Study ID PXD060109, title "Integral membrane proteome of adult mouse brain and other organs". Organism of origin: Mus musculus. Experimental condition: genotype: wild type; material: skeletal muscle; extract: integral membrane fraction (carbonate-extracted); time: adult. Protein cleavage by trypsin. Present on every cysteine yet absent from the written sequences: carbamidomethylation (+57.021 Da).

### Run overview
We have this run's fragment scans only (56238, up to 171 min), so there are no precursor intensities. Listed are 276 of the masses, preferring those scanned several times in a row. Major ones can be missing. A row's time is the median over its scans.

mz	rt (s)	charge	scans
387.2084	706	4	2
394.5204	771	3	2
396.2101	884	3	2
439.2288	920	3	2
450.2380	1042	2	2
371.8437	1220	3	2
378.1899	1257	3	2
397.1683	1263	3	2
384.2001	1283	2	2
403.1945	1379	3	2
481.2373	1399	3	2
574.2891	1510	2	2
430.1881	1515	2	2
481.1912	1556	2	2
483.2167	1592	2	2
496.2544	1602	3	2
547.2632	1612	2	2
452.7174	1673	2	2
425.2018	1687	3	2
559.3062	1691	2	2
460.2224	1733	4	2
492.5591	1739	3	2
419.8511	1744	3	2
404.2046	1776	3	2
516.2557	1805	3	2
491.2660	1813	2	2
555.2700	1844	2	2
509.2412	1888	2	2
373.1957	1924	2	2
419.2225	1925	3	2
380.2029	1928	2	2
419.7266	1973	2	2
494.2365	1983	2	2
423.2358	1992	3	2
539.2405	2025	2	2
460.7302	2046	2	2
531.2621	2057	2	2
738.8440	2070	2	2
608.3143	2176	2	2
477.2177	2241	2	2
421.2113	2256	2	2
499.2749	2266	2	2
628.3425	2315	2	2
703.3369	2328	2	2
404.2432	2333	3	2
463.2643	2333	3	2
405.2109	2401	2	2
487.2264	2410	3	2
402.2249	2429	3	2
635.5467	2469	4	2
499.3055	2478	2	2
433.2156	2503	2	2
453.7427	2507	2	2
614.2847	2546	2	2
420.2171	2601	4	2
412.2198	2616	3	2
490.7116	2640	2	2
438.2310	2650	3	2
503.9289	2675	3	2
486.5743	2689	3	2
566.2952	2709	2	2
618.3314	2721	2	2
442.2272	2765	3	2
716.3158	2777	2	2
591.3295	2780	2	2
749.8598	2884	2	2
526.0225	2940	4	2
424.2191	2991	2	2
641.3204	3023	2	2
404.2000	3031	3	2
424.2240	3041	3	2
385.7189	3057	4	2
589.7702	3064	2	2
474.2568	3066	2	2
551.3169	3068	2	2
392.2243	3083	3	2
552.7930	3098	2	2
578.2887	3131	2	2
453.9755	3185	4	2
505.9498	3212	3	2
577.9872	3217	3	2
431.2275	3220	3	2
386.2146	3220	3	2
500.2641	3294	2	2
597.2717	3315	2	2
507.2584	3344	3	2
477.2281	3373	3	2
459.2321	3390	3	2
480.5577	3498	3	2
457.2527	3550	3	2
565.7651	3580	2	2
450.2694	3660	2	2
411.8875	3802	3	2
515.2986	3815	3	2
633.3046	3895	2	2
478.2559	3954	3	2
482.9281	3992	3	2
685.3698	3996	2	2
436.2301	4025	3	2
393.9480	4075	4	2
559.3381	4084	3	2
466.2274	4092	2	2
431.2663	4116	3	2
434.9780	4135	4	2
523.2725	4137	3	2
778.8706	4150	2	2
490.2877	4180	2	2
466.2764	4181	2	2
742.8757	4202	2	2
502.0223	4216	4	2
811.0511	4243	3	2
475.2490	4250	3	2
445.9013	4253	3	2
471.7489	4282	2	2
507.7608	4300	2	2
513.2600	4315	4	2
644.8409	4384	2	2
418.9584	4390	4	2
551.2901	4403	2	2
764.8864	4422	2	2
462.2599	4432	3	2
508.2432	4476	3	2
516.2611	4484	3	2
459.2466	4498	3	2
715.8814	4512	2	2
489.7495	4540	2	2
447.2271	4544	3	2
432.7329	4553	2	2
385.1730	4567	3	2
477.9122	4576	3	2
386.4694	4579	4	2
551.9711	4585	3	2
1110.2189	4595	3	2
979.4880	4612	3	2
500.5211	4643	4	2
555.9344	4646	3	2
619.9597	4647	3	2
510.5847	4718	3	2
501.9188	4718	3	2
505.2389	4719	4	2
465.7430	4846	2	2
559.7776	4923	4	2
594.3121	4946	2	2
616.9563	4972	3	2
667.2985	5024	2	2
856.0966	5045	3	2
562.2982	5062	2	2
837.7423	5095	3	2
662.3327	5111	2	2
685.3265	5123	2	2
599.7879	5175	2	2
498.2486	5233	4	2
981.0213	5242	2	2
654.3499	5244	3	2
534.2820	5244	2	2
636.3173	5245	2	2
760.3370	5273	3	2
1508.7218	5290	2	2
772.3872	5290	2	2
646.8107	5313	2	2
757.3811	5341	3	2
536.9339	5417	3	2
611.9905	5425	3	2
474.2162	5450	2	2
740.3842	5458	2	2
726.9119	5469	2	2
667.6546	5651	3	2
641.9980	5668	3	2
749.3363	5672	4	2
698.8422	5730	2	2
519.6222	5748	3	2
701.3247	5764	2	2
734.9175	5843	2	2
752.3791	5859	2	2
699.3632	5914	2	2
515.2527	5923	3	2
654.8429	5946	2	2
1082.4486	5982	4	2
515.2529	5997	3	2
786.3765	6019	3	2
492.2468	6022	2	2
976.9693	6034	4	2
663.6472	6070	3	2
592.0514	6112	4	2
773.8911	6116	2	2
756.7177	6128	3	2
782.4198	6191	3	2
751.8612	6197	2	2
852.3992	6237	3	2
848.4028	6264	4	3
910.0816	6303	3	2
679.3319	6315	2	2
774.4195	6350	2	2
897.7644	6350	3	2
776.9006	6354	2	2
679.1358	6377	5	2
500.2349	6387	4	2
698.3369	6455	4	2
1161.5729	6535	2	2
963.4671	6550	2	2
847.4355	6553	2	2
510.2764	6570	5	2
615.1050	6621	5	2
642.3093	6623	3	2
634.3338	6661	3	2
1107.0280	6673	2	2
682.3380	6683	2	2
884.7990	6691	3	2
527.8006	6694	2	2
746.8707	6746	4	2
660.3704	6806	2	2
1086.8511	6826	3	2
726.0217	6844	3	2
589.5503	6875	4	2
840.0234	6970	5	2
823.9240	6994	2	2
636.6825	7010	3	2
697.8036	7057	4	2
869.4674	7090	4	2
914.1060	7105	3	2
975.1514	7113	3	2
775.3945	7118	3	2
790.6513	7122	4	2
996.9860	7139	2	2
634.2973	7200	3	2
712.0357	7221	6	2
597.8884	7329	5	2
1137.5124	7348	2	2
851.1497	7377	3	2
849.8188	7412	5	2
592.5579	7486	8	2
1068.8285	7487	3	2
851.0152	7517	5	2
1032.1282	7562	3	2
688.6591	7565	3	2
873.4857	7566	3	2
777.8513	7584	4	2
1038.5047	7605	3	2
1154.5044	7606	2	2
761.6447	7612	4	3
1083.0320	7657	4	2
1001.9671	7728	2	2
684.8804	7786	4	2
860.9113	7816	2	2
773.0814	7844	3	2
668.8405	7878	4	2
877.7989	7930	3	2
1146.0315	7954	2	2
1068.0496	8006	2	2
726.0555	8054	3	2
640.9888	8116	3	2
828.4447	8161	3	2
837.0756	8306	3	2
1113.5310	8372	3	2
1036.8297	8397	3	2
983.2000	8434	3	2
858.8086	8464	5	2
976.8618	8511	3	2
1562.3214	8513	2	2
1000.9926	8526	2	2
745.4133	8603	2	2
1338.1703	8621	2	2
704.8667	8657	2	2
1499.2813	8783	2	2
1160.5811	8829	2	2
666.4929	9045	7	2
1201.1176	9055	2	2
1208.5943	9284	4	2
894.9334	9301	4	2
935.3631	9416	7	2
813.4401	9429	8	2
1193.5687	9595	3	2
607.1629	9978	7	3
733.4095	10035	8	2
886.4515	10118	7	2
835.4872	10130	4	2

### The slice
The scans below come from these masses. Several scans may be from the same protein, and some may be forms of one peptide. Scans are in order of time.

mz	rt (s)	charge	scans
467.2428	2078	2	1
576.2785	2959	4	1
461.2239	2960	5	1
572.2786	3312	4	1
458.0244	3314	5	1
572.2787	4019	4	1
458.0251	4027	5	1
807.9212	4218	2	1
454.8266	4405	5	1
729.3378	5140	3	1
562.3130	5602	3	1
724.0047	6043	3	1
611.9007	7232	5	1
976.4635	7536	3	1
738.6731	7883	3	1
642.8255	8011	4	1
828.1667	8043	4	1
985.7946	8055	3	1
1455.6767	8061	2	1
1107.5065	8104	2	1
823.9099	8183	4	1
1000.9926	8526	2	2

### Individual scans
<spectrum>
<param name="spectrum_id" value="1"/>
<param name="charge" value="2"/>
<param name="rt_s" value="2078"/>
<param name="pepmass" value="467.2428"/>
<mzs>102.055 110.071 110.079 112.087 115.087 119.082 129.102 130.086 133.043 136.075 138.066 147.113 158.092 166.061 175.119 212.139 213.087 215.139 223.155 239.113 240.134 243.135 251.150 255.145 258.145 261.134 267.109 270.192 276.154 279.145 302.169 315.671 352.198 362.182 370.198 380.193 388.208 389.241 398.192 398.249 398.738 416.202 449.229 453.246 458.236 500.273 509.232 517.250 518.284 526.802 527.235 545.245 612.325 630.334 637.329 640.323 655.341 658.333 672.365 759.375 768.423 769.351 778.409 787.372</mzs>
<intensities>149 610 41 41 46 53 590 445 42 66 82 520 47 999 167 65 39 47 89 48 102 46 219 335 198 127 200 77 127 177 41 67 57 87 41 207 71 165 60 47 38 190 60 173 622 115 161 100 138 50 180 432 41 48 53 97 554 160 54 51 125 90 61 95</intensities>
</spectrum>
Best hit: [Formyl]-HIHELEK
ID confidence: good, 90%
Peak assignments:
- imm E, 102.055
- imm H, 110.071
- y1-18, 129.102
- y1-17, 130.086
- a1, 138.066
- y1, 147.113
- b1, 166.061
- internal EL-28, 215.139
- internal HE-28, 239.113
- internal EL, 243.135
- a2, 251.150
- y2-18, 258.145
- b2-18, 261.134
- internal HE, 267.109
- y2, 276.154
- b2, 279.145
- internal IHE-18, 362.182
- internal IHE, 380.193
- a3, 388.208
- y3, 389.241
- b3-18, 398.192
- b3, 416.202
- parent-18(2+), 458.236
- y4-18, 500.273
- internal HELE, 509.232
- a4, 517.250
- y4, 518.284
- b4-18, 527.235
- b4, 545.245
- a5, 630.334
- y5-18, 637.329
- b5-18, 640.323
- y5, 655.341
- b5, 658.333
- a6, 759.375
- y6, 768.423
- b6, 787.372

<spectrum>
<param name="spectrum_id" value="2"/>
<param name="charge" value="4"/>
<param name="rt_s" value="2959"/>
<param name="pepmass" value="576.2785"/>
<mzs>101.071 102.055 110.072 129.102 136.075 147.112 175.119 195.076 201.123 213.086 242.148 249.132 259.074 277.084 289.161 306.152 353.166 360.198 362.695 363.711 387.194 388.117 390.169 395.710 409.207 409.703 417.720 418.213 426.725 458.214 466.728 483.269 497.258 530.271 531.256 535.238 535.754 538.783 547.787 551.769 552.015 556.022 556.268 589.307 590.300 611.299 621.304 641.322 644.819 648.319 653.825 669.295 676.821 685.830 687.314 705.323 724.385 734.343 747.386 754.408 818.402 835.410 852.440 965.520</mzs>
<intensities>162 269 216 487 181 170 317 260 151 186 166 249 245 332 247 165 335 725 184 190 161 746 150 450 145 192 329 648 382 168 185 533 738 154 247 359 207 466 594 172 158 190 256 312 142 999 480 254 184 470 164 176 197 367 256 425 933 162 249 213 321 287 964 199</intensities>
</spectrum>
Best hit: KKM[Oxidation]EGDLNEM[Oxidation]EIQLNHANR
ID confidence: firm, 99%
Peak assignments:
- imm Q, 101.071
- imm E, 102.055
- imm H, 110.072
- b2(2+), 129.102
- y1, 175.119
- internal IQ, 242.148
- y4(2+), 249.132
- internal M[Oxidation]E-18, 259.074
- internal M[Oxidation]E, 277.084
- y2, 289.161
- y5(2+), 306.152
- b6(2+), 353.166
- y3, 360.198
- y6(2+), 362.695
- internal M[Oxidation]EI, 390.169
- b7(2+), 409.703
- y7-17(2+), 418.213
- y7(2+), 426.725
- b8-17(2+), 458.214
- b8(2+), 466.728
- y8(2+), 483.269
- y4, 497.258
- b9(2+), 531.256
- y9-18(2+), 538.783
- y9(2+), 547.787
- y10-64(2+), 589.307
- b5, 590.300
- y5, 611.299
- y10(2+), 621.304
- b6-64, 641.322
- y11-64(2+), 653.825
- b11(2+), 669.295
- y11-18(2+), 676.821
- y11(2+), 685.830
- b6-18, 687.314
- b6, 705.323
- y6, 724.385
- y12-17(2+), 734.343
- b7-64, 754.408
- b7, 818.402
- y7-17, 835.410
- y7, 852.440
- y8, 965.520

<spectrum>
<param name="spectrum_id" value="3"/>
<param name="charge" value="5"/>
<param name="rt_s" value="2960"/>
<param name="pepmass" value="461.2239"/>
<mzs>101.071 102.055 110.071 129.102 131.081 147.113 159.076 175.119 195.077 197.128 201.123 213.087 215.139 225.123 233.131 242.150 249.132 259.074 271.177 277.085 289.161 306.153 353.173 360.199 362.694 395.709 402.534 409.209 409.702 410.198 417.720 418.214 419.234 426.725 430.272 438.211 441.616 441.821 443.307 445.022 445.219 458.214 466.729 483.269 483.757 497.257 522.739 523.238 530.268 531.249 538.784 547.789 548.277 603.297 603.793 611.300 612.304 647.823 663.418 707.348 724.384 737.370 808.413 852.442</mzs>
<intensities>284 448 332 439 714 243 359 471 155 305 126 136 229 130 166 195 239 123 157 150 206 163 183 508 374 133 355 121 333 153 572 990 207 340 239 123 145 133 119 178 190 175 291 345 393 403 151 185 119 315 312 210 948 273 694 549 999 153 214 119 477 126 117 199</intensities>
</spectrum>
Same neutral mass as scan 2, in a different charge state and at about the same time. The peaks in common include that scan's y5, y5(2+), y6, y6(2+), y7, y7(2+), y8(2+) and y9(2+).
Best hit: KKM[Oxidation]EGDLNEM[Oxidation]EIQLNHANR
ID confidence: firm, 99%
Peak assignments:
- imm Q, 101.071
- imm E, 102.055
- imm H, 110.071
- b2(2+), 129.102
- y1, 175.119
- internal IQ, 242.150
- y4(2+), 249.132
- internal M[Oxidation]E-18, 259.074
- internal M[Oxidation]E, 277.085
- y2, 289.161
- y5(2+), 306.153
- y3, 360.199
- y6(2+), 362.694
- b7(2+), 409.702
- y7-17(2+), 418.214
- y7(2+), 426.725
- b8-17(2+), 458.214
- b8(2+), 466.729
- y8(2+), 483.269
- y4, 497.257
- b9-17(2+), 522.739
- b9-17(2+) 13C, 523.238
- b9(2+), 531.249
- y9-18(2+), 538.784
- y9(2+), 547.789
- y5, 611.300
- y10-18(2+), 612.304
- y6, 724.384
- y7, 852.442

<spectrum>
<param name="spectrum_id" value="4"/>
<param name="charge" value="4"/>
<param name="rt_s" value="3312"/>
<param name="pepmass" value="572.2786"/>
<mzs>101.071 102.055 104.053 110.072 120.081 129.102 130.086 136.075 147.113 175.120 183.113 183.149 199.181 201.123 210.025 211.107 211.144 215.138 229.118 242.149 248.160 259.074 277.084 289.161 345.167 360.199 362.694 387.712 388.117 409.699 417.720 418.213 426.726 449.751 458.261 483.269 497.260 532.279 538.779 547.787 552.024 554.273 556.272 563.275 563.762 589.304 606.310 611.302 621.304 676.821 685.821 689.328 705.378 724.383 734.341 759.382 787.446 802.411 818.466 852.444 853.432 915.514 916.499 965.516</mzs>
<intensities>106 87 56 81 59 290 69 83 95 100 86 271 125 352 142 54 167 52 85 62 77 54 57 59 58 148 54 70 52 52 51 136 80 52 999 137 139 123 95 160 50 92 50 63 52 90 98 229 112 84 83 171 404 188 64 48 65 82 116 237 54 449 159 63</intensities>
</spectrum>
Compared with scan 3, this peptide measures about 16.00 Da lighter. Recurring here: that scan's y4, y5, y6, y6(2+), y7, y7(2+), y8(2+) and y9(2+).
Best hit: KKMEGDLNEM[Oxidation]EIQLNHANR
ID confidence: firm, 99%
Peak assignments:
- imm Q, 101.071
- imm E, 102.055
- imm M, 104.053
- imm H, 110.072
- b2(2+), 129.102
- b3(3+), 130.086
- y1, 175.120
- y2, 289.161
- b6(2+), 345.167
- y3, 360.199
- y6(2+), 362.694
- y7-17(2+), 418.213
- y7(2+), 426.726
- y8(2+), 483.269
- y4, 497.260
- y9-18(2+), 538.779
- y9(2+), 547.787
- y10-64(2+), 589.304
- y5, 611.302
- y10(2+), 621.304
- y11-18(2+), 676.821
- y11(2+), 685.821
- b6, 689.328
- y6, 724.383
- y12-17(2+), 734.341
- b7, 802.411
- y7, 852.444
- y8, 965.516

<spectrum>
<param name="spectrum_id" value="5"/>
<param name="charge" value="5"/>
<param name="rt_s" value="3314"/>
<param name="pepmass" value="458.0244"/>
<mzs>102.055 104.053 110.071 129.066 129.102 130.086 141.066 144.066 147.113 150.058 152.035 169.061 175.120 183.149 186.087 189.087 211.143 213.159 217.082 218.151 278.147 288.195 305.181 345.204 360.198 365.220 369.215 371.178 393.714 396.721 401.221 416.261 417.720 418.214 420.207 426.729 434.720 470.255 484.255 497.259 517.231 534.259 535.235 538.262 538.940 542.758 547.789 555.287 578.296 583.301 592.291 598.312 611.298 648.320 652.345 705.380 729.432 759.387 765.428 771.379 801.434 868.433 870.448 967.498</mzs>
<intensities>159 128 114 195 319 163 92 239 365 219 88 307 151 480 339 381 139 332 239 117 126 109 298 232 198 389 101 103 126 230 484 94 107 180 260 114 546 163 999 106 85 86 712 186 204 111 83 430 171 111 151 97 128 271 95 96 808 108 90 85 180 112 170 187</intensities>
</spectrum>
Best hit: KKMEGDLNEM[Oxidation]EIQLNHANR
ID confidence: tentative, 45%
Lower-ranked matches: KKM[Oxidation]EGDLNEMEIQLNHANR - tentative, 45%
These differ only in where the modification sits.
Peak assignments under the best match:
- imm E, 102.055
- imm M, 104.053
- imm H, 110.071
- b2(2+), 129.102
- b3(3+), 130.086
- y1, 175.120
- y3, 360.198
- y7-17(2+), 418.214
- y7(2+), 426.729
- y4, 497.259
- y9(2+), 547.789
- y5, 611.298
Further peaks fit a co-eluting peptide: DTPPKREEMVLDDSAK, charge 4, m/z 458.48; its peaks: y1 147.113, b2 217.082, y2 218.151, y3 305.181, y4 420.207, y5 535.235, y6 648.320

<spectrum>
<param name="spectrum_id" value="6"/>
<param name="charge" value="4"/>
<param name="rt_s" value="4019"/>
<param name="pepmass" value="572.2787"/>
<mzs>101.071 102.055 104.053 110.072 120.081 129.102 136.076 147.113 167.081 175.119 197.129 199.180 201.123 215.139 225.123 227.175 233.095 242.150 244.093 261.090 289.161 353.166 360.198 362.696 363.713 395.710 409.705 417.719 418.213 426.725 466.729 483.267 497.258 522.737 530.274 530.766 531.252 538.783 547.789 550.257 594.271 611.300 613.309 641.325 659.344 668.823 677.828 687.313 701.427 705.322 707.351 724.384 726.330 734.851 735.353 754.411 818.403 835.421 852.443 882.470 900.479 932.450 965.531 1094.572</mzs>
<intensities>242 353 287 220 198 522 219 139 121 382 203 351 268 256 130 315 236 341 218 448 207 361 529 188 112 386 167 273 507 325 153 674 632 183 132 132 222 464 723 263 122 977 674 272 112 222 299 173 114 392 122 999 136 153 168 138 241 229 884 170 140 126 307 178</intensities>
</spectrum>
Same precursor as scan 4, but 12 min later. A modification may sit on another residue here, which would move the fragments between the two sites. Shared peaks include that scan's y5, y6, y6(2+), y7, y7(2+), y8, y8(2+) and y9(2+).
Best hit: KKM[Oxidation]EGDLNEMEIQLNHANR
ID confidence: firm, 99%
Peak assignments:
- imm Q, 101.071
- imm E, 102.055
- imm M, 104.053
- imm H, 110.072
- b2(2+), 129.102
- y1, 175.119
- internal EM-28, 233.095
- internal IQ, 242.150
- internal NE, 244.093
- internal EM, 261.090
- y2, 289.161
- b6(2+), 353.166
- y3, 360.198
- y6(2+), 362.696
- b7(2+), 409.705
- y7-17(2+), 418.213
- y7(2+), 426.725
- b8(2+), 466.729
- y8(2+), 483.267
- y4, 497.258
- b9-17(2+), 522.737
- b9(2+), 531.252
- y9-18(2+), 538.783
- y9(2+), 547.789
- y5-17, 594.271
- y5, 611.300
- y10(2+), 613.309
- b6-64, 641.325
- y11-18(2+), 668.823
- y11(2+), 677.828
- b6-18, 687.313
- b6, 705.322
- y6-17, 707.351
- y6, 724.384
- y12(2+), 734.851
- y12(2+) 13C, 735.353
- b7-64, 754.411
- b7, 818.403
- y7-17, 835.421
- y7, 852.443
- b8, 932.450
- y8, 965.531
- y9, 1094.572

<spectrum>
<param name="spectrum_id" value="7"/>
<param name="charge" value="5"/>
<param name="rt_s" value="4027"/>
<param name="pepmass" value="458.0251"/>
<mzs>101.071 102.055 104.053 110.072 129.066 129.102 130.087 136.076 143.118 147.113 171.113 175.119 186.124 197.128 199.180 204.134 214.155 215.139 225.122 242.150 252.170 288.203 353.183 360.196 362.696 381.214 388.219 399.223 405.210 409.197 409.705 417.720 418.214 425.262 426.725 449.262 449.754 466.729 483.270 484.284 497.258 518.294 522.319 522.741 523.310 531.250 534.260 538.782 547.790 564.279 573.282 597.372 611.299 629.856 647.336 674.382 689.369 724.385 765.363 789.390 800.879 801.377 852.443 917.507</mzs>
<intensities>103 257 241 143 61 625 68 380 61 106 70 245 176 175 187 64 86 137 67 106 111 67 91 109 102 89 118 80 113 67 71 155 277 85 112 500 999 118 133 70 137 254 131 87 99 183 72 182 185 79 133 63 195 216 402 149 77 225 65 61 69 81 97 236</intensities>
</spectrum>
The same neutral mass as scan 6, at another charge and at about the same time. Recurring here: scan 6's y4, y5, y6, y6(2+), y7, y7(2+), y8(2+) and y9(2+).
Best hit: KKM[Oxidation]EGDLNEMEIQLNHANR
ID confidence: firm, 99%
Peak assignments:
- imm Q, 101.071
- imm E, 102.055
- imm M, 104.053
- imm H, 110.072
- b2(2+), 129.102
- y1, 175.119
- y3, 360.196
- y6(2+), 362.696
- b7(2+), 409.705
- y7-17(2+), 418.214
- y7(2+), 426.725
- b8(2+), 466.729
- y8(2+), 483.270
- y4, 497.258
- b9-17(2+), 522.741
- b9(2+), 531.250
- y9-18(2+), 538.782
- y9(2+), 547.790
- y5, 611.299
- y6, 724.385
- b7-17, 801.377
- y7, 852.443

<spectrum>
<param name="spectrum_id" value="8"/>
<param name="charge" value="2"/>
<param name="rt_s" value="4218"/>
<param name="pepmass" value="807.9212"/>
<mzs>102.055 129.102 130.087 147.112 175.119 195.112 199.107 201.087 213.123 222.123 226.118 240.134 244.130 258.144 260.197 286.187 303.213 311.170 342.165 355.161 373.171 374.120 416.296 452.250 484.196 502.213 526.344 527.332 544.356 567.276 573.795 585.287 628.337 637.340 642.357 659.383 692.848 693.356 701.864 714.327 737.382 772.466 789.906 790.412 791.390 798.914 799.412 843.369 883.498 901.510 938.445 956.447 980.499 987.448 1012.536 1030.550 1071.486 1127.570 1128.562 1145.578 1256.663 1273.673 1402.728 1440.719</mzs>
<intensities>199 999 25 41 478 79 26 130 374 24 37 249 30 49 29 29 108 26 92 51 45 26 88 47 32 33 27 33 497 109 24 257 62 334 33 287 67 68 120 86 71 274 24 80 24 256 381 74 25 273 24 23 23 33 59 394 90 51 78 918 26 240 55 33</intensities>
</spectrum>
Best hit: [Formyl]-IAEKDEEIDQLKR
ID confidence: good, 90%
Peak assignments:
- imm E, 102.055
- y1, 175.119
- b2-18, 195.112
- internal AE, 201.087
- b2, 213.123
- internal EK-18, 240.134
- internal KD, 244.130
- internal EK, 258.144
- y2-17, 286.187
- y2, 303.213
- b3, 342.165
- internal EKD-18, 355.161
- internal EKD, 373.171
- internal DEE, 374.120
- y3, 416.296
- b4-18, 452.250
- internal EKDE, 502.213
- y4-18, 526.344
- y4-17, 527.332
- y4, 544.356
- b5-18, 567.276
- b5, 585.287
- y10-18(2+), 628.337
- y10(2+), 637.340
- y5-17, 642.357
- y5, 659.383
- y11(2+), 701.864
- b6, 714.327
- y12(2+), 737.382
- y6, 772.466
- parent-18(2+), 798.914
- parent-17(2+), 799.412
- b7, 843.369
- y7-18, 883.498
- y7, 901.510
- b8-18, 938.445
- b8, 956.447
- y8-18, 1012.536
- y8, 1030.550
- b9, 1071.486
- y9-18, 1127.570
- y9-17, 1128.562
- y9, 1145.578
- y10, 1273.673
- y11, 1402.728
- b12, 1440.719

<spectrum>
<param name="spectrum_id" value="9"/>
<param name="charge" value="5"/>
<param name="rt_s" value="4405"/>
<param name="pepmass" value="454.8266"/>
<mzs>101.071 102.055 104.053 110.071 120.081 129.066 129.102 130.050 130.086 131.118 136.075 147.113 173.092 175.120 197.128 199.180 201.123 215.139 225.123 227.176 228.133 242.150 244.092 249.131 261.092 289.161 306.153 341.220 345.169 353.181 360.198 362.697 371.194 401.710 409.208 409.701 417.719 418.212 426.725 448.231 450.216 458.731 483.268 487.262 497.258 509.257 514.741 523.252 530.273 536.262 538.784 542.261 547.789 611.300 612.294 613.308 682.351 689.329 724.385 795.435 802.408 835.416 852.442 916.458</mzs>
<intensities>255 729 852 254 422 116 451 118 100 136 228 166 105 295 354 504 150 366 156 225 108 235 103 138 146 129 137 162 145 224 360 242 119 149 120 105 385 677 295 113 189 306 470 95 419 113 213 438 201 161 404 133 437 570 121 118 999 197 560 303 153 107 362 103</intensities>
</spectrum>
Compared with scan 4, this peptide measures about 15.99 Da lighter. The peaks in common include scan 4's y4, y5, y6, y6(2+), y7, y7(2+), y8(2+) and y9(2+). Moved by the same mass, divided by the ion's charge: scan 4's y10(2+) to 613.308.
Best hit: KKMEGDLNEMEIQLNHANR
ID confidence: firm, 99%
Peak assignments:
- imm Q, 101.071
- imm E, 102.055
- imm M, 104.053
- imm H, 110.071
- b2(2+), 129.102
- b3(3+), 130.086
- y1, 175.120
- internal LN, 228.133
- internal IQ, 242.150
- internal NE, 244.092
- y4(2+), 249.131
- internal ME, 261.092
- y2, 289.161
- y5(2+), 306.153
- b6(2+), 345.169
- internal EIQ-18, 353.181
- y3, 360.198
- y6(2+), 362.697
- internal EIQ, 371.194
- b7(2+), 401.710
- y10(3+), 409.208
- y7-17(2+), 418.212
- y7(2+), 426.725
- b8-17(2+), 450.216
- b8(2+), 458.731
- y8(2+), 483.268
- y4, 497.258
- b9-17(2+), 514.741
- b9(2+), 523.252
- y9-18(2+), 538.784
- y9(2+), 547.789
- y5, 611.300
- y10(2+), 613.308
- b6, 689.329
- y6, 724.385
- b7, 802.408
- y7-17, 835.416
- y7, 852.442
- b8, 916.458

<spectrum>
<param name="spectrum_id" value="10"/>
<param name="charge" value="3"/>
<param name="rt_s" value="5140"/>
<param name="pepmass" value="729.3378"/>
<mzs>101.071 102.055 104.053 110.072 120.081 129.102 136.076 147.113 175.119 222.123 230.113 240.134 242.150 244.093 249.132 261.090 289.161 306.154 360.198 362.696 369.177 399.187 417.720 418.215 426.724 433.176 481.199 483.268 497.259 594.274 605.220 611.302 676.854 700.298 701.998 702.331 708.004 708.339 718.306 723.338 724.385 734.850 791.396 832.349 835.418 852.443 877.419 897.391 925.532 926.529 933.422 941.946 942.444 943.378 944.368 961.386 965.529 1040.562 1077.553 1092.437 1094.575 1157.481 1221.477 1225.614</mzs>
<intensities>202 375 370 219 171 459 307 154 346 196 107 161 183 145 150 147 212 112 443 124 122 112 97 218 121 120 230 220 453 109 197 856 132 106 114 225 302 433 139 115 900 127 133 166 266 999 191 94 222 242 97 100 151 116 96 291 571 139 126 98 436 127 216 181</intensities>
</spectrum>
Relative to scan 4, this peptide measures about 100.09 Da lighter. Recurring here: that scan's y4, y5, y6, y6(2+), y7, y7(2+), y8 and y8(2+).
Best hit: [Formyl]-KM[Oxidation]EGDLNEMEIQLNHANR
ID confidence: fair, 70%
Lower-ranked matches: something else - speculative, 30%
Peak assignments:
- imm Q, 101.071
- imm E, 102.055
- imm M, 104.053
- imm H, 110.072
- a1, 129.102
- y1, 175.119
- b2-64, 240.134
- internal IQ, 242.150
- internal NE, 244.093
- y4(2+), 249.132
- internal EM, 261.090
- y2, 289.161
- y5(2+), 306.154
- y3, 360.198
- y6(2+), 362.696
- b3-64, 369.177
- y7-17(2+), 418.215
- y7(2+), 426.724
- b3, 433.176
- b8(2+), 481.199
- y8(2+), 483.268
- y4, 497.259
- y5-17, 594.274
- b5, 605.220
- y5, 611.302
- b6-18, 700.298
- parent-64(3+), 708.004
- parent-64(3+) 13C, 708.339
- b6, 718.306
- parent-18(3+), 723.338
- y6, 724.385
- y12(2+), 734.850
- y13(2+), 791.396
- b7, 832.349
- y7-17, 835.418
- y7, 852.443
- y15(2+), 877.419
- b8-64, 897.391
- y16-17(2+), 933.422
- y16(2+), 941.946
- y16(2+) 13C, 942.444
- b8-18, 943.378
- b8-17, 944.368
- b8, 961.386
- y8, 965.529
- y9-17, 1077.553
- b9, 1092.437
- y9, 1094.575
- b10-64, 1157.481
- b10, 1221.477
- y10, 1225.614

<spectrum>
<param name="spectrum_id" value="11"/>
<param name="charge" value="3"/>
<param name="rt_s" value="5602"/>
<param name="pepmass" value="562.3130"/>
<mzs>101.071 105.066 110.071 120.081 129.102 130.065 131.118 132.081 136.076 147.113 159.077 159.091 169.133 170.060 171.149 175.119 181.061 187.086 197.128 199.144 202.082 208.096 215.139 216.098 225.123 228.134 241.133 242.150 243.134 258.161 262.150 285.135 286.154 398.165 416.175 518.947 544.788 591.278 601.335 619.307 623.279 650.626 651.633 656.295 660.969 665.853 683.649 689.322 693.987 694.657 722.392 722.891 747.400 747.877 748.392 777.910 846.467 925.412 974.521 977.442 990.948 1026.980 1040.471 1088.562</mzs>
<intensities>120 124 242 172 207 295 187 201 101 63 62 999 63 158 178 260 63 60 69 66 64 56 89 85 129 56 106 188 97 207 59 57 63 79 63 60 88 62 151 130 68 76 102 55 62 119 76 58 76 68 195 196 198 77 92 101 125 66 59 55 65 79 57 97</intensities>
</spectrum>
Best hit: IQLELNQVKSEIDR
ID confidence: firm, 99%
Peak assignments:
- imm Q, 101.071
- y1, 175.119
- b2-17, 225.123
- b2, 242.150
- y9(2+), 544.788
- y10(2+), 601.335
- y5, 619.307
- y11(2+), 665.853
- y12(2+), 722.392
- y12(2+) 13C, 722.891
- y6, 747.400
- y13-17(2+), 777.910
- y7, 846.467
- y8, 974.521
- y9, 1088.562

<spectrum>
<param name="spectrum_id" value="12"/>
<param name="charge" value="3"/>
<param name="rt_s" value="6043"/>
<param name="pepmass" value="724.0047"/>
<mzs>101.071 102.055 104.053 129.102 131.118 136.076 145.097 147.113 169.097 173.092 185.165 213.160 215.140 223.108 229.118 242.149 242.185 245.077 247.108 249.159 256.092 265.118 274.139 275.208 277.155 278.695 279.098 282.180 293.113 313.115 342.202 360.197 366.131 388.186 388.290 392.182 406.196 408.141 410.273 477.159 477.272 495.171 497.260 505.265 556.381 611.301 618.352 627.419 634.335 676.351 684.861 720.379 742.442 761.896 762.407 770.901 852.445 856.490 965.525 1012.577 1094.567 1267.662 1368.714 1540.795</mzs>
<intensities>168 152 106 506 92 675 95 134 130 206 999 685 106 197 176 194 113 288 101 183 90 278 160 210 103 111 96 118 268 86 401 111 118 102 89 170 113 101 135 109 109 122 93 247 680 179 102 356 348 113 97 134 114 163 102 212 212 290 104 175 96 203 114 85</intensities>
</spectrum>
Best hit: unassigned

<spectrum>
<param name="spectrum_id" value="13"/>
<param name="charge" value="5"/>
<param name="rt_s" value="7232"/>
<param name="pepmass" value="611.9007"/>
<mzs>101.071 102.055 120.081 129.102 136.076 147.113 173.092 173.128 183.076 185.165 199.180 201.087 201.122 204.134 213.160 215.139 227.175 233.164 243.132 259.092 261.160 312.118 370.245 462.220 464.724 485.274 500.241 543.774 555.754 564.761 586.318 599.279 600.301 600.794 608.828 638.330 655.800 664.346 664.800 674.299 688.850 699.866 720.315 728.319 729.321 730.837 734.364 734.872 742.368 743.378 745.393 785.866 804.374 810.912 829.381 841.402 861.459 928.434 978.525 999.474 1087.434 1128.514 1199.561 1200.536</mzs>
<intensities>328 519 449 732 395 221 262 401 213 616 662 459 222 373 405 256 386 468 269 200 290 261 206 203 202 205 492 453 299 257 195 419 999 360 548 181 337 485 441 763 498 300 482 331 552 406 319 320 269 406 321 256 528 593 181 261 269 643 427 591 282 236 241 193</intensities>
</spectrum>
Best hit: KQIDQEKSELQASLEEAEASLEHEEGK
ID confidence: firm, 99%
Peak assignments:
- imm Q, 101.071
- imm E, 102.055
- b2-18(2+), 120.081
- y1-18, 129.102
- y1, 147.113
- internal EA-28, 173.092
- internal SL-28, 173.128
- internal EA-18, 183.076
- internal EA, 201.087
- internal SL, 201.122
- y2, 204.134
- internal EL-28, 215.139
- internal EL, 243.132
- internal EE, 259.092
- b3, 370.245
- y4, 462.220
- y8(2+), 464.724
- b4, 485.274
- y9(2+), 500.241
- b9(2+), 543.774
- y10-18(2+), 555.754
- y10(2+), 564.761
- y5, 599.279
- y12-18(2+), 655.800
- b11(2+), 664.346
- y12(2+), 664.800
- b12(2+), 699.866
- y13-18(2+), 720.315
- y6, 728.319
- y13(2+), 729.321
- b13-17(2+), 734.872
- b6, 742.368
- b13(2+), 743.378
- y14(2+), 785.866
- y15(2+), 829.381
- y7, 841.402
- y8, 928.434
- y9, 999.474
- y10, 1128.514
- y11, 1199.561

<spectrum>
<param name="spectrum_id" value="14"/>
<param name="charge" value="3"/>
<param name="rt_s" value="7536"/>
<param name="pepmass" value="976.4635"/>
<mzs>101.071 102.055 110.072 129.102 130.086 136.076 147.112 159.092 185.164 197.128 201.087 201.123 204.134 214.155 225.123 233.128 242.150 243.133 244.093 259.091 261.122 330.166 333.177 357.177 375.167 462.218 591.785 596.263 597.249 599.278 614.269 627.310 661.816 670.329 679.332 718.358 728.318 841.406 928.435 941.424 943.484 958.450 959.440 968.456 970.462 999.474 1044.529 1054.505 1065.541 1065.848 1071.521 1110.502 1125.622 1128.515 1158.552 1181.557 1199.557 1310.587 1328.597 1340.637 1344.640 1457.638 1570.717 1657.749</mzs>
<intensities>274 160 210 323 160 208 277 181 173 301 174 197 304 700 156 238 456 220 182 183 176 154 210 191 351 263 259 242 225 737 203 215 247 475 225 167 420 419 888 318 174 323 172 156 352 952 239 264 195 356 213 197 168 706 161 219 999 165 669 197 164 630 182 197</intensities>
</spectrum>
Against scan 13, the neutral mass is about 128.10 Da lighter. Shared peaks include that scan's y4, y5, y6, y7, y8, y9, y10 and y11. Moved by the same mass, divided by the ion's charge: scan 13's b3 to 242.150 (b2 here), b4 to 357.177 (b3 here), b13(2+) to 679.332 (b12(2+) here).
Best hit: QIDQEKSELQASLEEAEASLEHEEGK
ID confidence: firm, 99%
Peak assignments:
- a1, 101.071
- imm E, 102.055
- imm H, 110.072
- y1-18, 129.102
- y1-17, 130.086
- y1, 147.112
- internal EA, 201.087
- internal SL, 201.123
- y2, 204.134
- a2, 214.155
- b2-17, 225.123
- b2, 242.150
- internal EL, 243.133
- internal DQ, 244.093
- internal EE, 259.091
- internal SEL, 330.166
- y3, 333.177
- b3, 357.177
- y4, 462.218
- b10-17(2+), 591.785
- b5-18, 596.263
- b5-17, 597.249
- y5, 599.278
- b12-18(2+), 670.329
- b12(2+), 679.332
- y6, 728.318
- y7, 841.406
- y8, 928.435
- b8-17, 941.424
- b8, 958.450
- parent-18(3+), 970.462
- y9, 999.474
- b9-17, 1054.505
- b9, 1071.521
- y10-18, 1110.502
- y10, 1128.515
- y11, 1199.557
- y12-18, 1310.587
- y12, 1328.597
- b12-17, 1340.637
- y13, 1457.638
- y14, 1570.717
- y15, 1657.749

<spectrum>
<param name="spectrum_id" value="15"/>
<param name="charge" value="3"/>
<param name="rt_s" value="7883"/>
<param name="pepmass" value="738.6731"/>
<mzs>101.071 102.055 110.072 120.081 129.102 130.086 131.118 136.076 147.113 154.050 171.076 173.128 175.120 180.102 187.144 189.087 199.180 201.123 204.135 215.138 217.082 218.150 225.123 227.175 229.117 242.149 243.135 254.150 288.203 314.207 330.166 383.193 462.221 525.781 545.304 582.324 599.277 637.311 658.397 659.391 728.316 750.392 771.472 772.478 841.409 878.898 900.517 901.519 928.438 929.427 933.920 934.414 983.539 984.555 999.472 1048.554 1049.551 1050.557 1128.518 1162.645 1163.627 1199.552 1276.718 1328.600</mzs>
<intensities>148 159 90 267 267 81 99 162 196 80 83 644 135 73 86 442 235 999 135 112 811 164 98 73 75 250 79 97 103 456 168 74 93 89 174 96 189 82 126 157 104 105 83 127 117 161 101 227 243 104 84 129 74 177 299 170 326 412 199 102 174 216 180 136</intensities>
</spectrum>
Compared with scan 14, this peptide measures about 713.37 Da lighter. Recurring here: that scan's y5, y6, y7, y8, y9, y10, y11 and y12.
Best hit: SELQAS[Formyl]LEEAEASLEHEEGK
ID confidence: good, 85%
Lower-ranked matches: something else - speculative, 15%
Peak assignments:
- imm Q, 101.071
- imm E, 102.055
- imm H, 110.072
- y1-18, 129.102
- y1-17, 130.086
- y1, 147.113
- a2, 189.087
- y2, 204.135
- b2, 217.082
- b3, 330.166
- y4, 462.221
- y5, 599.277
- y6, 728.316
- y7, 841.409
- y16(2+), 878.898
- y8, 928.438
- y17-18(2+), 933.920
- y17-17(2+), 934.414
- y9, 999.472
- y10, 1128.518
- y11, 1199.552
- y12, 1328.600

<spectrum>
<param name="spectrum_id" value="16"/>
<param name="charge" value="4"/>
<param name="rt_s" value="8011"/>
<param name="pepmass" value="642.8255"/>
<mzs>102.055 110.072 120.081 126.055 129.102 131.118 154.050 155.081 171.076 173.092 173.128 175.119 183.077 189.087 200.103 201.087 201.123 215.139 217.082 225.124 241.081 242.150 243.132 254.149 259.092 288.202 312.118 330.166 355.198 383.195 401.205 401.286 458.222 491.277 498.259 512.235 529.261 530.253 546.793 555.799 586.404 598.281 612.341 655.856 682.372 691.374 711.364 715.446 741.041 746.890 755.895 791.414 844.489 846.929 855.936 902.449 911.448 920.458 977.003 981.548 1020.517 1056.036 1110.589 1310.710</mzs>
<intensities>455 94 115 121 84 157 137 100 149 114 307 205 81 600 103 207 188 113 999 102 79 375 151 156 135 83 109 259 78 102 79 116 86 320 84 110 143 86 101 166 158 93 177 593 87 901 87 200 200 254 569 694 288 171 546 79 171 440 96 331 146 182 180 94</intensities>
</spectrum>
Relative to scan 15, the neutral mass is about 354.28 Da heavier. Shared peaks include that scan's b2 and b3. Shifted by that mass, divided by the ion's charge: scan 15's y16(2+) to 1056.036 (y19(2+) here).
Best hit: SELQASLEEAEASLEHEEGKILR
ID confidence: firm, 99%
Peak assignments:
- imm E, 102.055
- imm H, 110.072
- internal EA-28, 173.092
- internal SL-28, 173.128
- y1, 175.119
- internal EA-18, 183.077
- a2, 189.087
- internal QA, 200.103
- internal EA, 201.087
- internal SL, 201.123
- internal EL-28, 215.139
- b2, 217.082
- internal EL-18, 225.124
- internal EE-18, 241.081
- internal LQ, 242.150
- internal EL, 243.132
- internal EE, 259.092
- y2, 288.202
- b3, 330.166
- internal ASLE, 401.205
- y3, 401.286
- b4, 458.222
- y8(2+), 491.277
- b5-17, 512.235
- b5, 529.261
- y9-18(2+), 546.793
- y9(2+), 555.799
- y5, 586.404
- b6-18, 598.281
- y10(2+), 612.341
- y11(2+), 655.856
- y12-18(2+), 682.372
- y12(2+), 691.374
- b7-18, 711.364
- y6, 715.446
- y13-18(2+), 746.890
- y13(2+), 755.895
- y14(2+), 791.414
- y7, 844.489
- y15-18(2+), 846.929
- y15(2+), 855.936
- y16-18(2+), 911.448
- y16(2+), 920.458
- y17(2+), 977.003
- y8, 981.548
- y18(2+), 1020.517
- y19(2+), 1056.036
- y9, 1110.589
- y11, 1310.710

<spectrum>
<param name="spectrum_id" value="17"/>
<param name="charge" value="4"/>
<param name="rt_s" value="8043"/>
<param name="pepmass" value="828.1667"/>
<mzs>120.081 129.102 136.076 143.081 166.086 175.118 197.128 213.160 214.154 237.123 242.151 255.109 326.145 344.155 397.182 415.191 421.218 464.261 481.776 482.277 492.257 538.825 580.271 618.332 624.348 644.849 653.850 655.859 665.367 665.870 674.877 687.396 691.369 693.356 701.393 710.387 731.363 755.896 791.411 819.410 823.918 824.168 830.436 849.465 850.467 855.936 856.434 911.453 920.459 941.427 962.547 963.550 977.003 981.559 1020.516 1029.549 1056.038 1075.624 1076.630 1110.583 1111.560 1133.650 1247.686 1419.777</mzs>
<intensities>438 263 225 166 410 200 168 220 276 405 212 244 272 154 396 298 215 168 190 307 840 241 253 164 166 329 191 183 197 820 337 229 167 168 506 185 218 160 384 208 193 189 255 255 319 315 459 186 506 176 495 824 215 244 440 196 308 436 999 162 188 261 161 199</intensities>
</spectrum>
Against scan 14, the neutral mass is about 382.27 Da heavier. Recurring here: scan 14's b2. Moved by the same mass: that scan's y5 to 981.559 (y8 here), y6 to 1110.583 (y9 here).
Best hit: QIDQEKSELQASLEEAEASLEHEEGKILR
ID confidence: good, 90%
Peak assignments:
- y1, 175.118
- a2, 214.154
- b2, 242.151
- y8-18(2+), 482.277
- y11(2+), 655.859
- y12(2+), 691.369
- y13(2+), 755.896
- y14(2+), 791.411
- parent-17(4+), 823.918
- parent-17(4+) 13C, 824.168
- y15(2+), 855.936
- y15(2+) 13C, 856.434
- y16-18(2+), 911.453
- y16(2+), 920.459
- b8-17, 941.427
- y8-18, 963.550
- y17(2+), 977.003
- y8, 981.559
- y18(2+), 1020.516
- y19(2+), 1056.038
- y9, 1110.583
- y20-17(2+), 1111.560

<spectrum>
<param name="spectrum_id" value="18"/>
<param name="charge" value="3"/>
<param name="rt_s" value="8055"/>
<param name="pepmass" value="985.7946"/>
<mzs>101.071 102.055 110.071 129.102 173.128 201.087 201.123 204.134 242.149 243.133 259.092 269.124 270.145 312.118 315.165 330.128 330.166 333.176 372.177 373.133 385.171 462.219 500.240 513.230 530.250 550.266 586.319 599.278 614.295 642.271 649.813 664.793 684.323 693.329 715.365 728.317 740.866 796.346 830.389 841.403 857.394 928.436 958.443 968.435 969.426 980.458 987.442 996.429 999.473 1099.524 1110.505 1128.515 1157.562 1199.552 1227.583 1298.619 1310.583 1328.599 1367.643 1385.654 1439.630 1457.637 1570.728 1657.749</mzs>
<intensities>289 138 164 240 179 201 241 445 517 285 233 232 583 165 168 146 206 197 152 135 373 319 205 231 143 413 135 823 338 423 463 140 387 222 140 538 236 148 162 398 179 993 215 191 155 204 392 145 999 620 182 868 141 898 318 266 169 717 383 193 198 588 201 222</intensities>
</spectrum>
Compared with scan 14, the neutral mass is about 27.99 Da heavier. Recurring here: scan 14's y8, y9, y10, y11, y12, y13, y14 and y15. Moved by the same mass, divided by the ion's charge: scan 14's b2 to 270.145, b3 to 385.171, b9 to 1099.524, b12(2+) to 693.329.
Best hit: [Formyl]-QIDQEKSELQASLEEAEASLEHEEGK
ID confidence: good, 90%
Peak assignments:
- imm Q, 101.071
- imm E, 102.055
- imm H, 110.071
- y1-18, 129.102
- internal SL-28, 173.128
- internal EA, 201.087
- internal SL, 201.123
- y2, 204.134
- a2, 242.149
- internal EL, 243.133
- internal EE, 259.092
- b2, 270.145
- internal EEA-18, 312.118
- y3-18, 315.165
- internal EEA, 330.128
- internal SEL, 330.166
- y3, 333.176
- internal LEE, 372.177
- internal DQE, 373.133
- b3, 385.171
- y4, 462.219
- y9(2+), 500.240
- b4, 513.230
- b9(2+), 550.266
- y5, 599.278
- b10(2+), 614.295
- b5, 642.271
- b11(2+), 649.813
- b12-18(2+), 684.323
- b12(2+), 693.329
- y6, 728.317
- b13-18(2+), 740.866
- y7, 841.403
- b7, 857.394
- y8, 928.436
- b8-18, 968.435
- y9, 999.473
- b9, 1099.524
- y10-18, 1110.505
- y10, 1128.515
- y21(2+), 1157.562
- y11, 1199.552
- b10, 1227.583
- b11, 1298.619
- y12-18, 1310.583
- y12, 1328.599
- b12-18, 1367.643
- b12, 1385.654
- y13-18, 1439.630
- y13, 1457.637
- y14, 1570.728
- y15, 1657.749

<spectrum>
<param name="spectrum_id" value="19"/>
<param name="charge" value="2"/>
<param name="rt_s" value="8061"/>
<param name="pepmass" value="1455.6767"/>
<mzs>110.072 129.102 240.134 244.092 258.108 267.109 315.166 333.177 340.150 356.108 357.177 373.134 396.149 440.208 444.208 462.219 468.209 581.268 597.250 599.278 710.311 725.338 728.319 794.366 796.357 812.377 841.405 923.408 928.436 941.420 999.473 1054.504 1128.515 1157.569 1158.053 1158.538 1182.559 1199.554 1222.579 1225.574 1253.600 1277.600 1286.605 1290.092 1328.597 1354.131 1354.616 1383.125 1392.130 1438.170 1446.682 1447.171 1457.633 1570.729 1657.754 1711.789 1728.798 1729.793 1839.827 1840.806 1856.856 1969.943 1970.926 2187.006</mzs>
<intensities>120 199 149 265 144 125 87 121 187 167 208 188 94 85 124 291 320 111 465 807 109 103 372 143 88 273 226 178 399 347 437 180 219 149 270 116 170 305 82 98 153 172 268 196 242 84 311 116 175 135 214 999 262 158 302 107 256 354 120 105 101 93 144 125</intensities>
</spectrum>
Compared with scan 14, the neutral mass is about 17.03 Da lighter. Recurring here: that scan's y8, y9, y10, y11, y12, y13, y14 and y15. Shifted by that mass: that scan's b3 to 340.150, b8 to 941.420, b9 to 1054.504.
Best hit: [Gln->pyro-Glu]-QIDQEKSELQASLEEAEASLEHEEGK
ID confidence: firm, 99%
Peak assignments:
- imm H, 110.072
- y1-18, 129.102
- internal DQ, 244.092
- internal QE, 258.108
- internal EH, 267.109
- y3-18, 315.166
- y3, 333.177
- b3, 340.150
- internal IDQ, 357.177
- internal DQE, 373.134
- internal EHE, 396.149
- y4-18, 444.208
- y4, 462.219
- b4, 468.209
- y5-18, 581.268
- b5, 597.250
- y5, 599.278
- y6-18, 710.311
- y6, 728.319
- b7-18, 794.366
- b7, 812.377
- y7, 841.405
- b8-18, 923.408
- y8, 928.436
- b8, 941.420
- y9, 999.473
- b9, 1054.504
- y10, 1128.515
- b10, 1182.559
- y11, 1199.554
- b11, 1253.600
- y23-17(2+), 1277.600
- y12, 1328.597
- parent-18(2+), 1446.682
- parent-17(2+), 1447.171
- y13, 1457.633
- y14, 1570.729
- y15, 1657.754
- b15, 1711.789
- y16, 1728.798
- y16 13C, 1729.793
- y17-17, 1839.827
- y17, 1856.856
- y18, 1969.943

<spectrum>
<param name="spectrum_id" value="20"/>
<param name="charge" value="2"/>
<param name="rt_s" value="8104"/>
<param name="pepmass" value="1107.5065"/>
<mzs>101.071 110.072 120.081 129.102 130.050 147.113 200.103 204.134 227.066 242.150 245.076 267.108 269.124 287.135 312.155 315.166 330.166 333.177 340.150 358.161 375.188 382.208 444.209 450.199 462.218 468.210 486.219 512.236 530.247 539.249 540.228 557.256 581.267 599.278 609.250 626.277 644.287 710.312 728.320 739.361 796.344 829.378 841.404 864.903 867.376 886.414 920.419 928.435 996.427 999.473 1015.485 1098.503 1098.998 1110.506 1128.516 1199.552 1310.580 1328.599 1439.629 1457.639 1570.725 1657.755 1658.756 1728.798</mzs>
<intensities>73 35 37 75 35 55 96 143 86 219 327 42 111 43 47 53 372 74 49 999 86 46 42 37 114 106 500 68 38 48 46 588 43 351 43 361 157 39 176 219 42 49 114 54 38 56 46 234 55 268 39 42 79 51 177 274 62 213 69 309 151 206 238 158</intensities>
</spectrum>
The same neutral mass as scan 15, in a different charge state, but 4 min later. A modification may sit on another residue here, which would move the fragments between the two sites. Recurring here: that scan's y5, y6, y7, y8, y9, y10, y11 and y12.
Best hit: [Formyl]-SELQASLEEAEASLEHEEGK
ID confidence: good, 85%
Lower-ranked matches: something else - speculative, 15%
Peak assignments:
- imm Q, 101.071
- imm H, 110.072
- y1-18, 129.102
- y1, 147.113
- internal QA, 200.103
- y2, 204.134
- b2-18, 227.066
- internal LQ, 242.150
- b2, 245.076
- internal EH, 267.108
- internal QAS-18, 269.124
- internal QAS, 287.135
- y3-18, 315.166
- a3, 330.166
- y3, 333.177
- b3-18, 340.150
- b3, 358.161
- y4-18, 444.209
- y4, 462.218
- b4-18, 468.210
- b4, 486.219
- b5-18, 539.249
- b5-17, 540.228
- b5, 557.256
- y5-18, 581.267
- y5, 599.278
- b6-18, 626.277
- b6, 644.287
- y6-18, 710.312
- y6, 728.320
- b7-18, 739.361
- y15(2+), 829.378
- y7, 841.404
- y16(2+), 864.903
- b8, 886.414
- y17-17(2+), 920.419
- y8, 928.435
- y9, 999.473
- parent-18(2+), 1098.503
- parent-17(2+), 1098.998
- y10-18, 1110.506
- y10, 1128.516
- y11, 1199.552
- y12-18, 1310.580
- y12, 1328.599
- y13-18, 1439.629
- y13, 1457.639
- y14, 1570.725
- y15, 1657.755
- y15 13C, 1658.756
- y16, 1728.798

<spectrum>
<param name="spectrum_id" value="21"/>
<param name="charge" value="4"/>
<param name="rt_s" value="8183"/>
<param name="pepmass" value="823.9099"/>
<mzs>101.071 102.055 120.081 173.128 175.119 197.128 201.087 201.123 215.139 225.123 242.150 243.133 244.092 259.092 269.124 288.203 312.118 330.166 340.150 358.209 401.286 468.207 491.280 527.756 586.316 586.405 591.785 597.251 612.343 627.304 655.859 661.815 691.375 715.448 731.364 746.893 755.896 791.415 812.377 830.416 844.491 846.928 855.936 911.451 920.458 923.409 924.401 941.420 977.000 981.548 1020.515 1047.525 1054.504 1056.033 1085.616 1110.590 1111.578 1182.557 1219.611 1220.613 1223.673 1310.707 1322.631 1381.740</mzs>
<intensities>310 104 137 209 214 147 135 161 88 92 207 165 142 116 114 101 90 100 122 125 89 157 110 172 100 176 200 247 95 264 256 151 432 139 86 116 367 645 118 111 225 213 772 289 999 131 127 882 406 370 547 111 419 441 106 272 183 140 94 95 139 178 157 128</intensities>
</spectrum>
Against scan 17, the neutral mass is about 17.03 Da lighter. The peaks in common include that scan's y12(2+), y13(2+), y14(2+), y15(2+), y16(2+), y17(2+), y18(2+) and y19(2+). Moved by the same mass: scan 17's b2 to 225.123.
Best hit: [Gln->pyro-Glu]-QIDQEKSELQASLEEAEASLEHEEGKILR
ID confidence: firm, 99%
Peak assignments:
- imm Q, 101.071
- imm E, 102.055
- internal SL-28, 173.128
- y1, 175.119
- a2, 197.128
- internal EA, 201.087
- internal SL, 201.123
- internal EL-28, 215.139
- b2, 225.123
- internal LQ, 242.150
- internal EL, 243.133
- internal DQ, 244.092
- internal EE, 259.092
- y2, 288.203
- internal SEL, 330.166
- b3, 340.150
- y3, 401.286
- b4, 468.207
- y8(2+), 491.280
- b9(2+), 527.756
- y5, 586.405
- b10(2+), 591.785
- b5, 597.251
- y10(2+), 612.343
- b11(2+), 627.304
- y11(2+), 655.859
- b12-18(2+), 661.815
- y12(2+), 691.375
- y6, 715.448
- y13-18(2+), 746.893
- y13(2+), 755.896
- y14(2+), 791.415
- b7, 812.377
- y7, 844.491
- y15-18(2+), 846.928
- y15(2+), 855.936
- y16-18(2+), 911.451
- y16(2+), 920.458
- b8-18, 923.409
- b8-17, 924.401
- b8, 941.420
- y17(2+), 977.000
- y8, 981.548
- y18(2+), 1020.515
- y19-17(2+), 1047.525
- b9, 1054.504
- y19(2+), 1056.033
- y9, 1110.590
- b10, 1182.557
- y10, 1223.673
- y11, 1310.707
- b12-18, 1322.631
- y12, 1381.740

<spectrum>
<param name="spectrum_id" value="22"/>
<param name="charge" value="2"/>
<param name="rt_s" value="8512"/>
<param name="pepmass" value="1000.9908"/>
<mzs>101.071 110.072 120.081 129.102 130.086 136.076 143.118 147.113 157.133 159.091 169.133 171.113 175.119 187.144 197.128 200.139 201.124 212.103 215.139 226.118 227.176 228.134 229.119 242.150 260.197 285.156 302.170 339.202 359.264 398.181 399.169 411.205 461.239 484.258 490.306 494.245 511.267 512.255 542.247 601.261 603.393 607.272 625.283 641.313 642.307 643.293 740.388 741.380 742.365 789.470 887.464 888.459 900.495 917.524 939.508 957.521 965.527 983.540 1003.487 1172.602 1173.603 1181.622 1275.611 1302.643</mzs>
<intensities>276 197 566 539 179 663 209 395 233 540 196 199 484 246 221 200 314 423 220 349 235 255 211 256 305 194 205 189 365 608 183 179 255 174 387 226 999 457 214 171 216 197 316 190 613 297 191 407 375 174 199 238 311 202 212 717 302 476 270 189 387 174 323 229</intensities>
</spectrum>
Best hit: NLQQEIS[Formyl]DLTEQIAEGGK
ID confidence: speculative, 15%
Lower-ranked matches: NLQQEISDLT[Formyl]EQIAEGGK - speculative, 10%; NLQQEISDLTEQIAEGGK[Formyl] - speculative, 5%; something else - fair, 70%
These differ only in where the modification sits.
Peak assignments under the best match:
- imm Q, 101.071
- y1-18, 129.102
- y1-17, 130.086
- y1, 147.113
- a2, 200.139
- b2, 228.134
- y5, 461.239
- b4, 484.258
- y12, 1275.611

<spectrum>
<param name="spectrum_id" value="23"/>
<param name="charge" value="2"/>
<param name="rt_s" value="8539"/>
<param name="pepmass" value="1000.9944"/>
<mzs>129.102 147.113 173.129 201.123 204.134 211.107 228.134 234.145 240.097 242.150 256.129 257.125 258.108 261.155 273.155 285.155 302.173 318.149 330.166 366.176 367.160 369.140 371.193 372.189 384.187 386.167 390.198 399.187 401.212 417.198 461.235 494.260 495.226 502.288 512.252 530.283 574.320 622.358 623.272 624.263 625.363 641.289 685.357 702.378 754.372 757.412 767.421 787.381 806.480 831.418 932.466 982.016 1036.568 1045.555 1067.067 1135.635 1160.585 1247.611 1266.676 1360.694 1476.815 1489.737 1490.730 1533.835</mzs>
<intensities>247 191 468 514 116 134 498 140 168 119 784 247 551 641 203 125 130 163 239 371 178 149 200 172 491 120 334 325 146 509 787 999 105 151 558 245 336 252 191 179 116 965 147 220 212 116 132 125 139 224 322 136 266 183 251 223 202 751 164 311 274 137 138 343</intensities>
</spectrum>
Best hit: [Formyl]-NLQQEISDLTEQIAEGGK
ID confidence: tentative, 45%
Lower-ranked matches: something else - tentative, 55%
Peak assignments:
- y1-18, 129.102
- y1, 147.113
- internal IS-28, 173.129
- internal IS, 201.123
- y2, 204.134
- a2, 228.134
- internal QE-18, 240.097
- internal LQ, 242.150
- b2, 256.129
- internal QQ, 257.125
- internal QE, 258.108
- y3, 261.155
- internal EIS, 330.166
- b3-18, 366.176
- b3-17, 367.160
- internal QEI, 371.193
- y4-18, 372.189
- b3, 384.187
- internal QQE, 386.167
- y4, 390.198
- internal SDLT, 417.198
- y5, 461.235
- y6, 574.320
- b5-18, 623.272
- b5-17, 624.263
- b5, 641.289
- y7-17, 685.357
- y7, 702.378
- b6, 754.372
- y8, 831.418
- y9, 932.466
- y10, 1045.555
- y11, 1160.585
- y12, 1247.611
- y13, 1360.694
- y14, 1489.737
- y14 13C, 1490.730

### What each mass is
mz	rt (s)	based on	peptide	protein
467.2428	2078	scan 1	[Formyl]-HIHELEK	Myh4 (or a close relative)
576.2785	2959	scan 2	KKM[Oxidation]EGDLNEM[Oxidation]EIQLNHANR	Myh4 (or a close relative)
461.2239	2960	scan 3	KKM[Oxidation]EGDLNEM[Oxidation]EIQLNHANR	Myh4 (or a close relative)
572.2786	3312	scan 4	KKMEGDLNEM[Oxidation]EIQLNHANR	Myh4 (or a close relative)
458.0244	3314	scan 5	KKMEGDLNEM[Oxidation]EIQLNHANR (site uncertain)	Myh4 (or a close relative)
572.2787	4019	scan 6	KKM[Oxidation]EGDLNEMEIQLNHANR	Myh4 (or a close relative)
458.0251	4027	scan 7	KKM[Oxidation]EGDLNEMEIQLNHANR	Myh4 (or a close relative)
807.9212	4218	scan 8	[Formyl]-IAEKDEEIDQLKR	Myh4 (or a close relative)
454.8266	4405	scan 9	KKMEGDLNEMEIQLNHANR	Myh4 (or a close relative)
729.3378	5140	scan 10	[Formyl]-KM[Oxidation]EGDLNEMEIQLNHANR (uncertain)	Myh4 (or a close relative), if the peptide is right
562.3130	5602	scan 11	IQLELNQVKSEIDR	Myh4 (or a close relative)
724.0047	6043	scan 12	unknown	-
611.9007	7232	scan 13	KQIDQEKSELQASLEEAEASLEHEEGK	Myh4
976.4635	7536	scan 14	QIDQEKSELQASLEEAEASLEHEEGK	Myh4
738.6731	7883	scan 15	SELQAS[Formyl]LEEAEASLEHEEGK	Myh4
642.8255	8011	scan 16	SELQASLEEAEASLEHEEGKILR	Myh4
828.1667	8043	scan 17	QIDQEKSELQASLEEAEASLEHEEGKILR	Myh4
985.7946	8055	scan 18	[Formyl]-QIDQEKSELQASLEEAEASLEHEEGK	Myh4
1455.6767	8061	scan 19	[Gln->pyro-Glu]-QIDQEKSELQASLEEAEASLEHEEGK	Myh4
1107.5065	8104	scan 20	[Formyl]-SELQASLEEAEASLEHEEGK	Myh4
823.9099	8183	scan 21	[Gln->pyro-Glu]-QIDQEKSELQASLEEAEASLEHEEGKILR	Myh4
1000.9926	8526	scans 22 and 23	[Formyl]-NLQQEISDLTEQIAEGGK (only a guess)	Myh4 (or a close relative), if the peptide is right

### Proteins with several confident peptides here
- Scans 1, 2, 3, 4, 5, 6, 7, 8, 9, 11, 13, 14, 15, 16, 17, 18, 19, 20 and 21: 9 peptides of Myosin-4 (Myh4, Q5SX39). These scans cover residues 1526-1532, 1535-1578, 1580-1592 and 1620-1638 of its 1939 residues. 4 of the peptides could also come from a close relative. Scans 10, 22 and 23 may belong here too.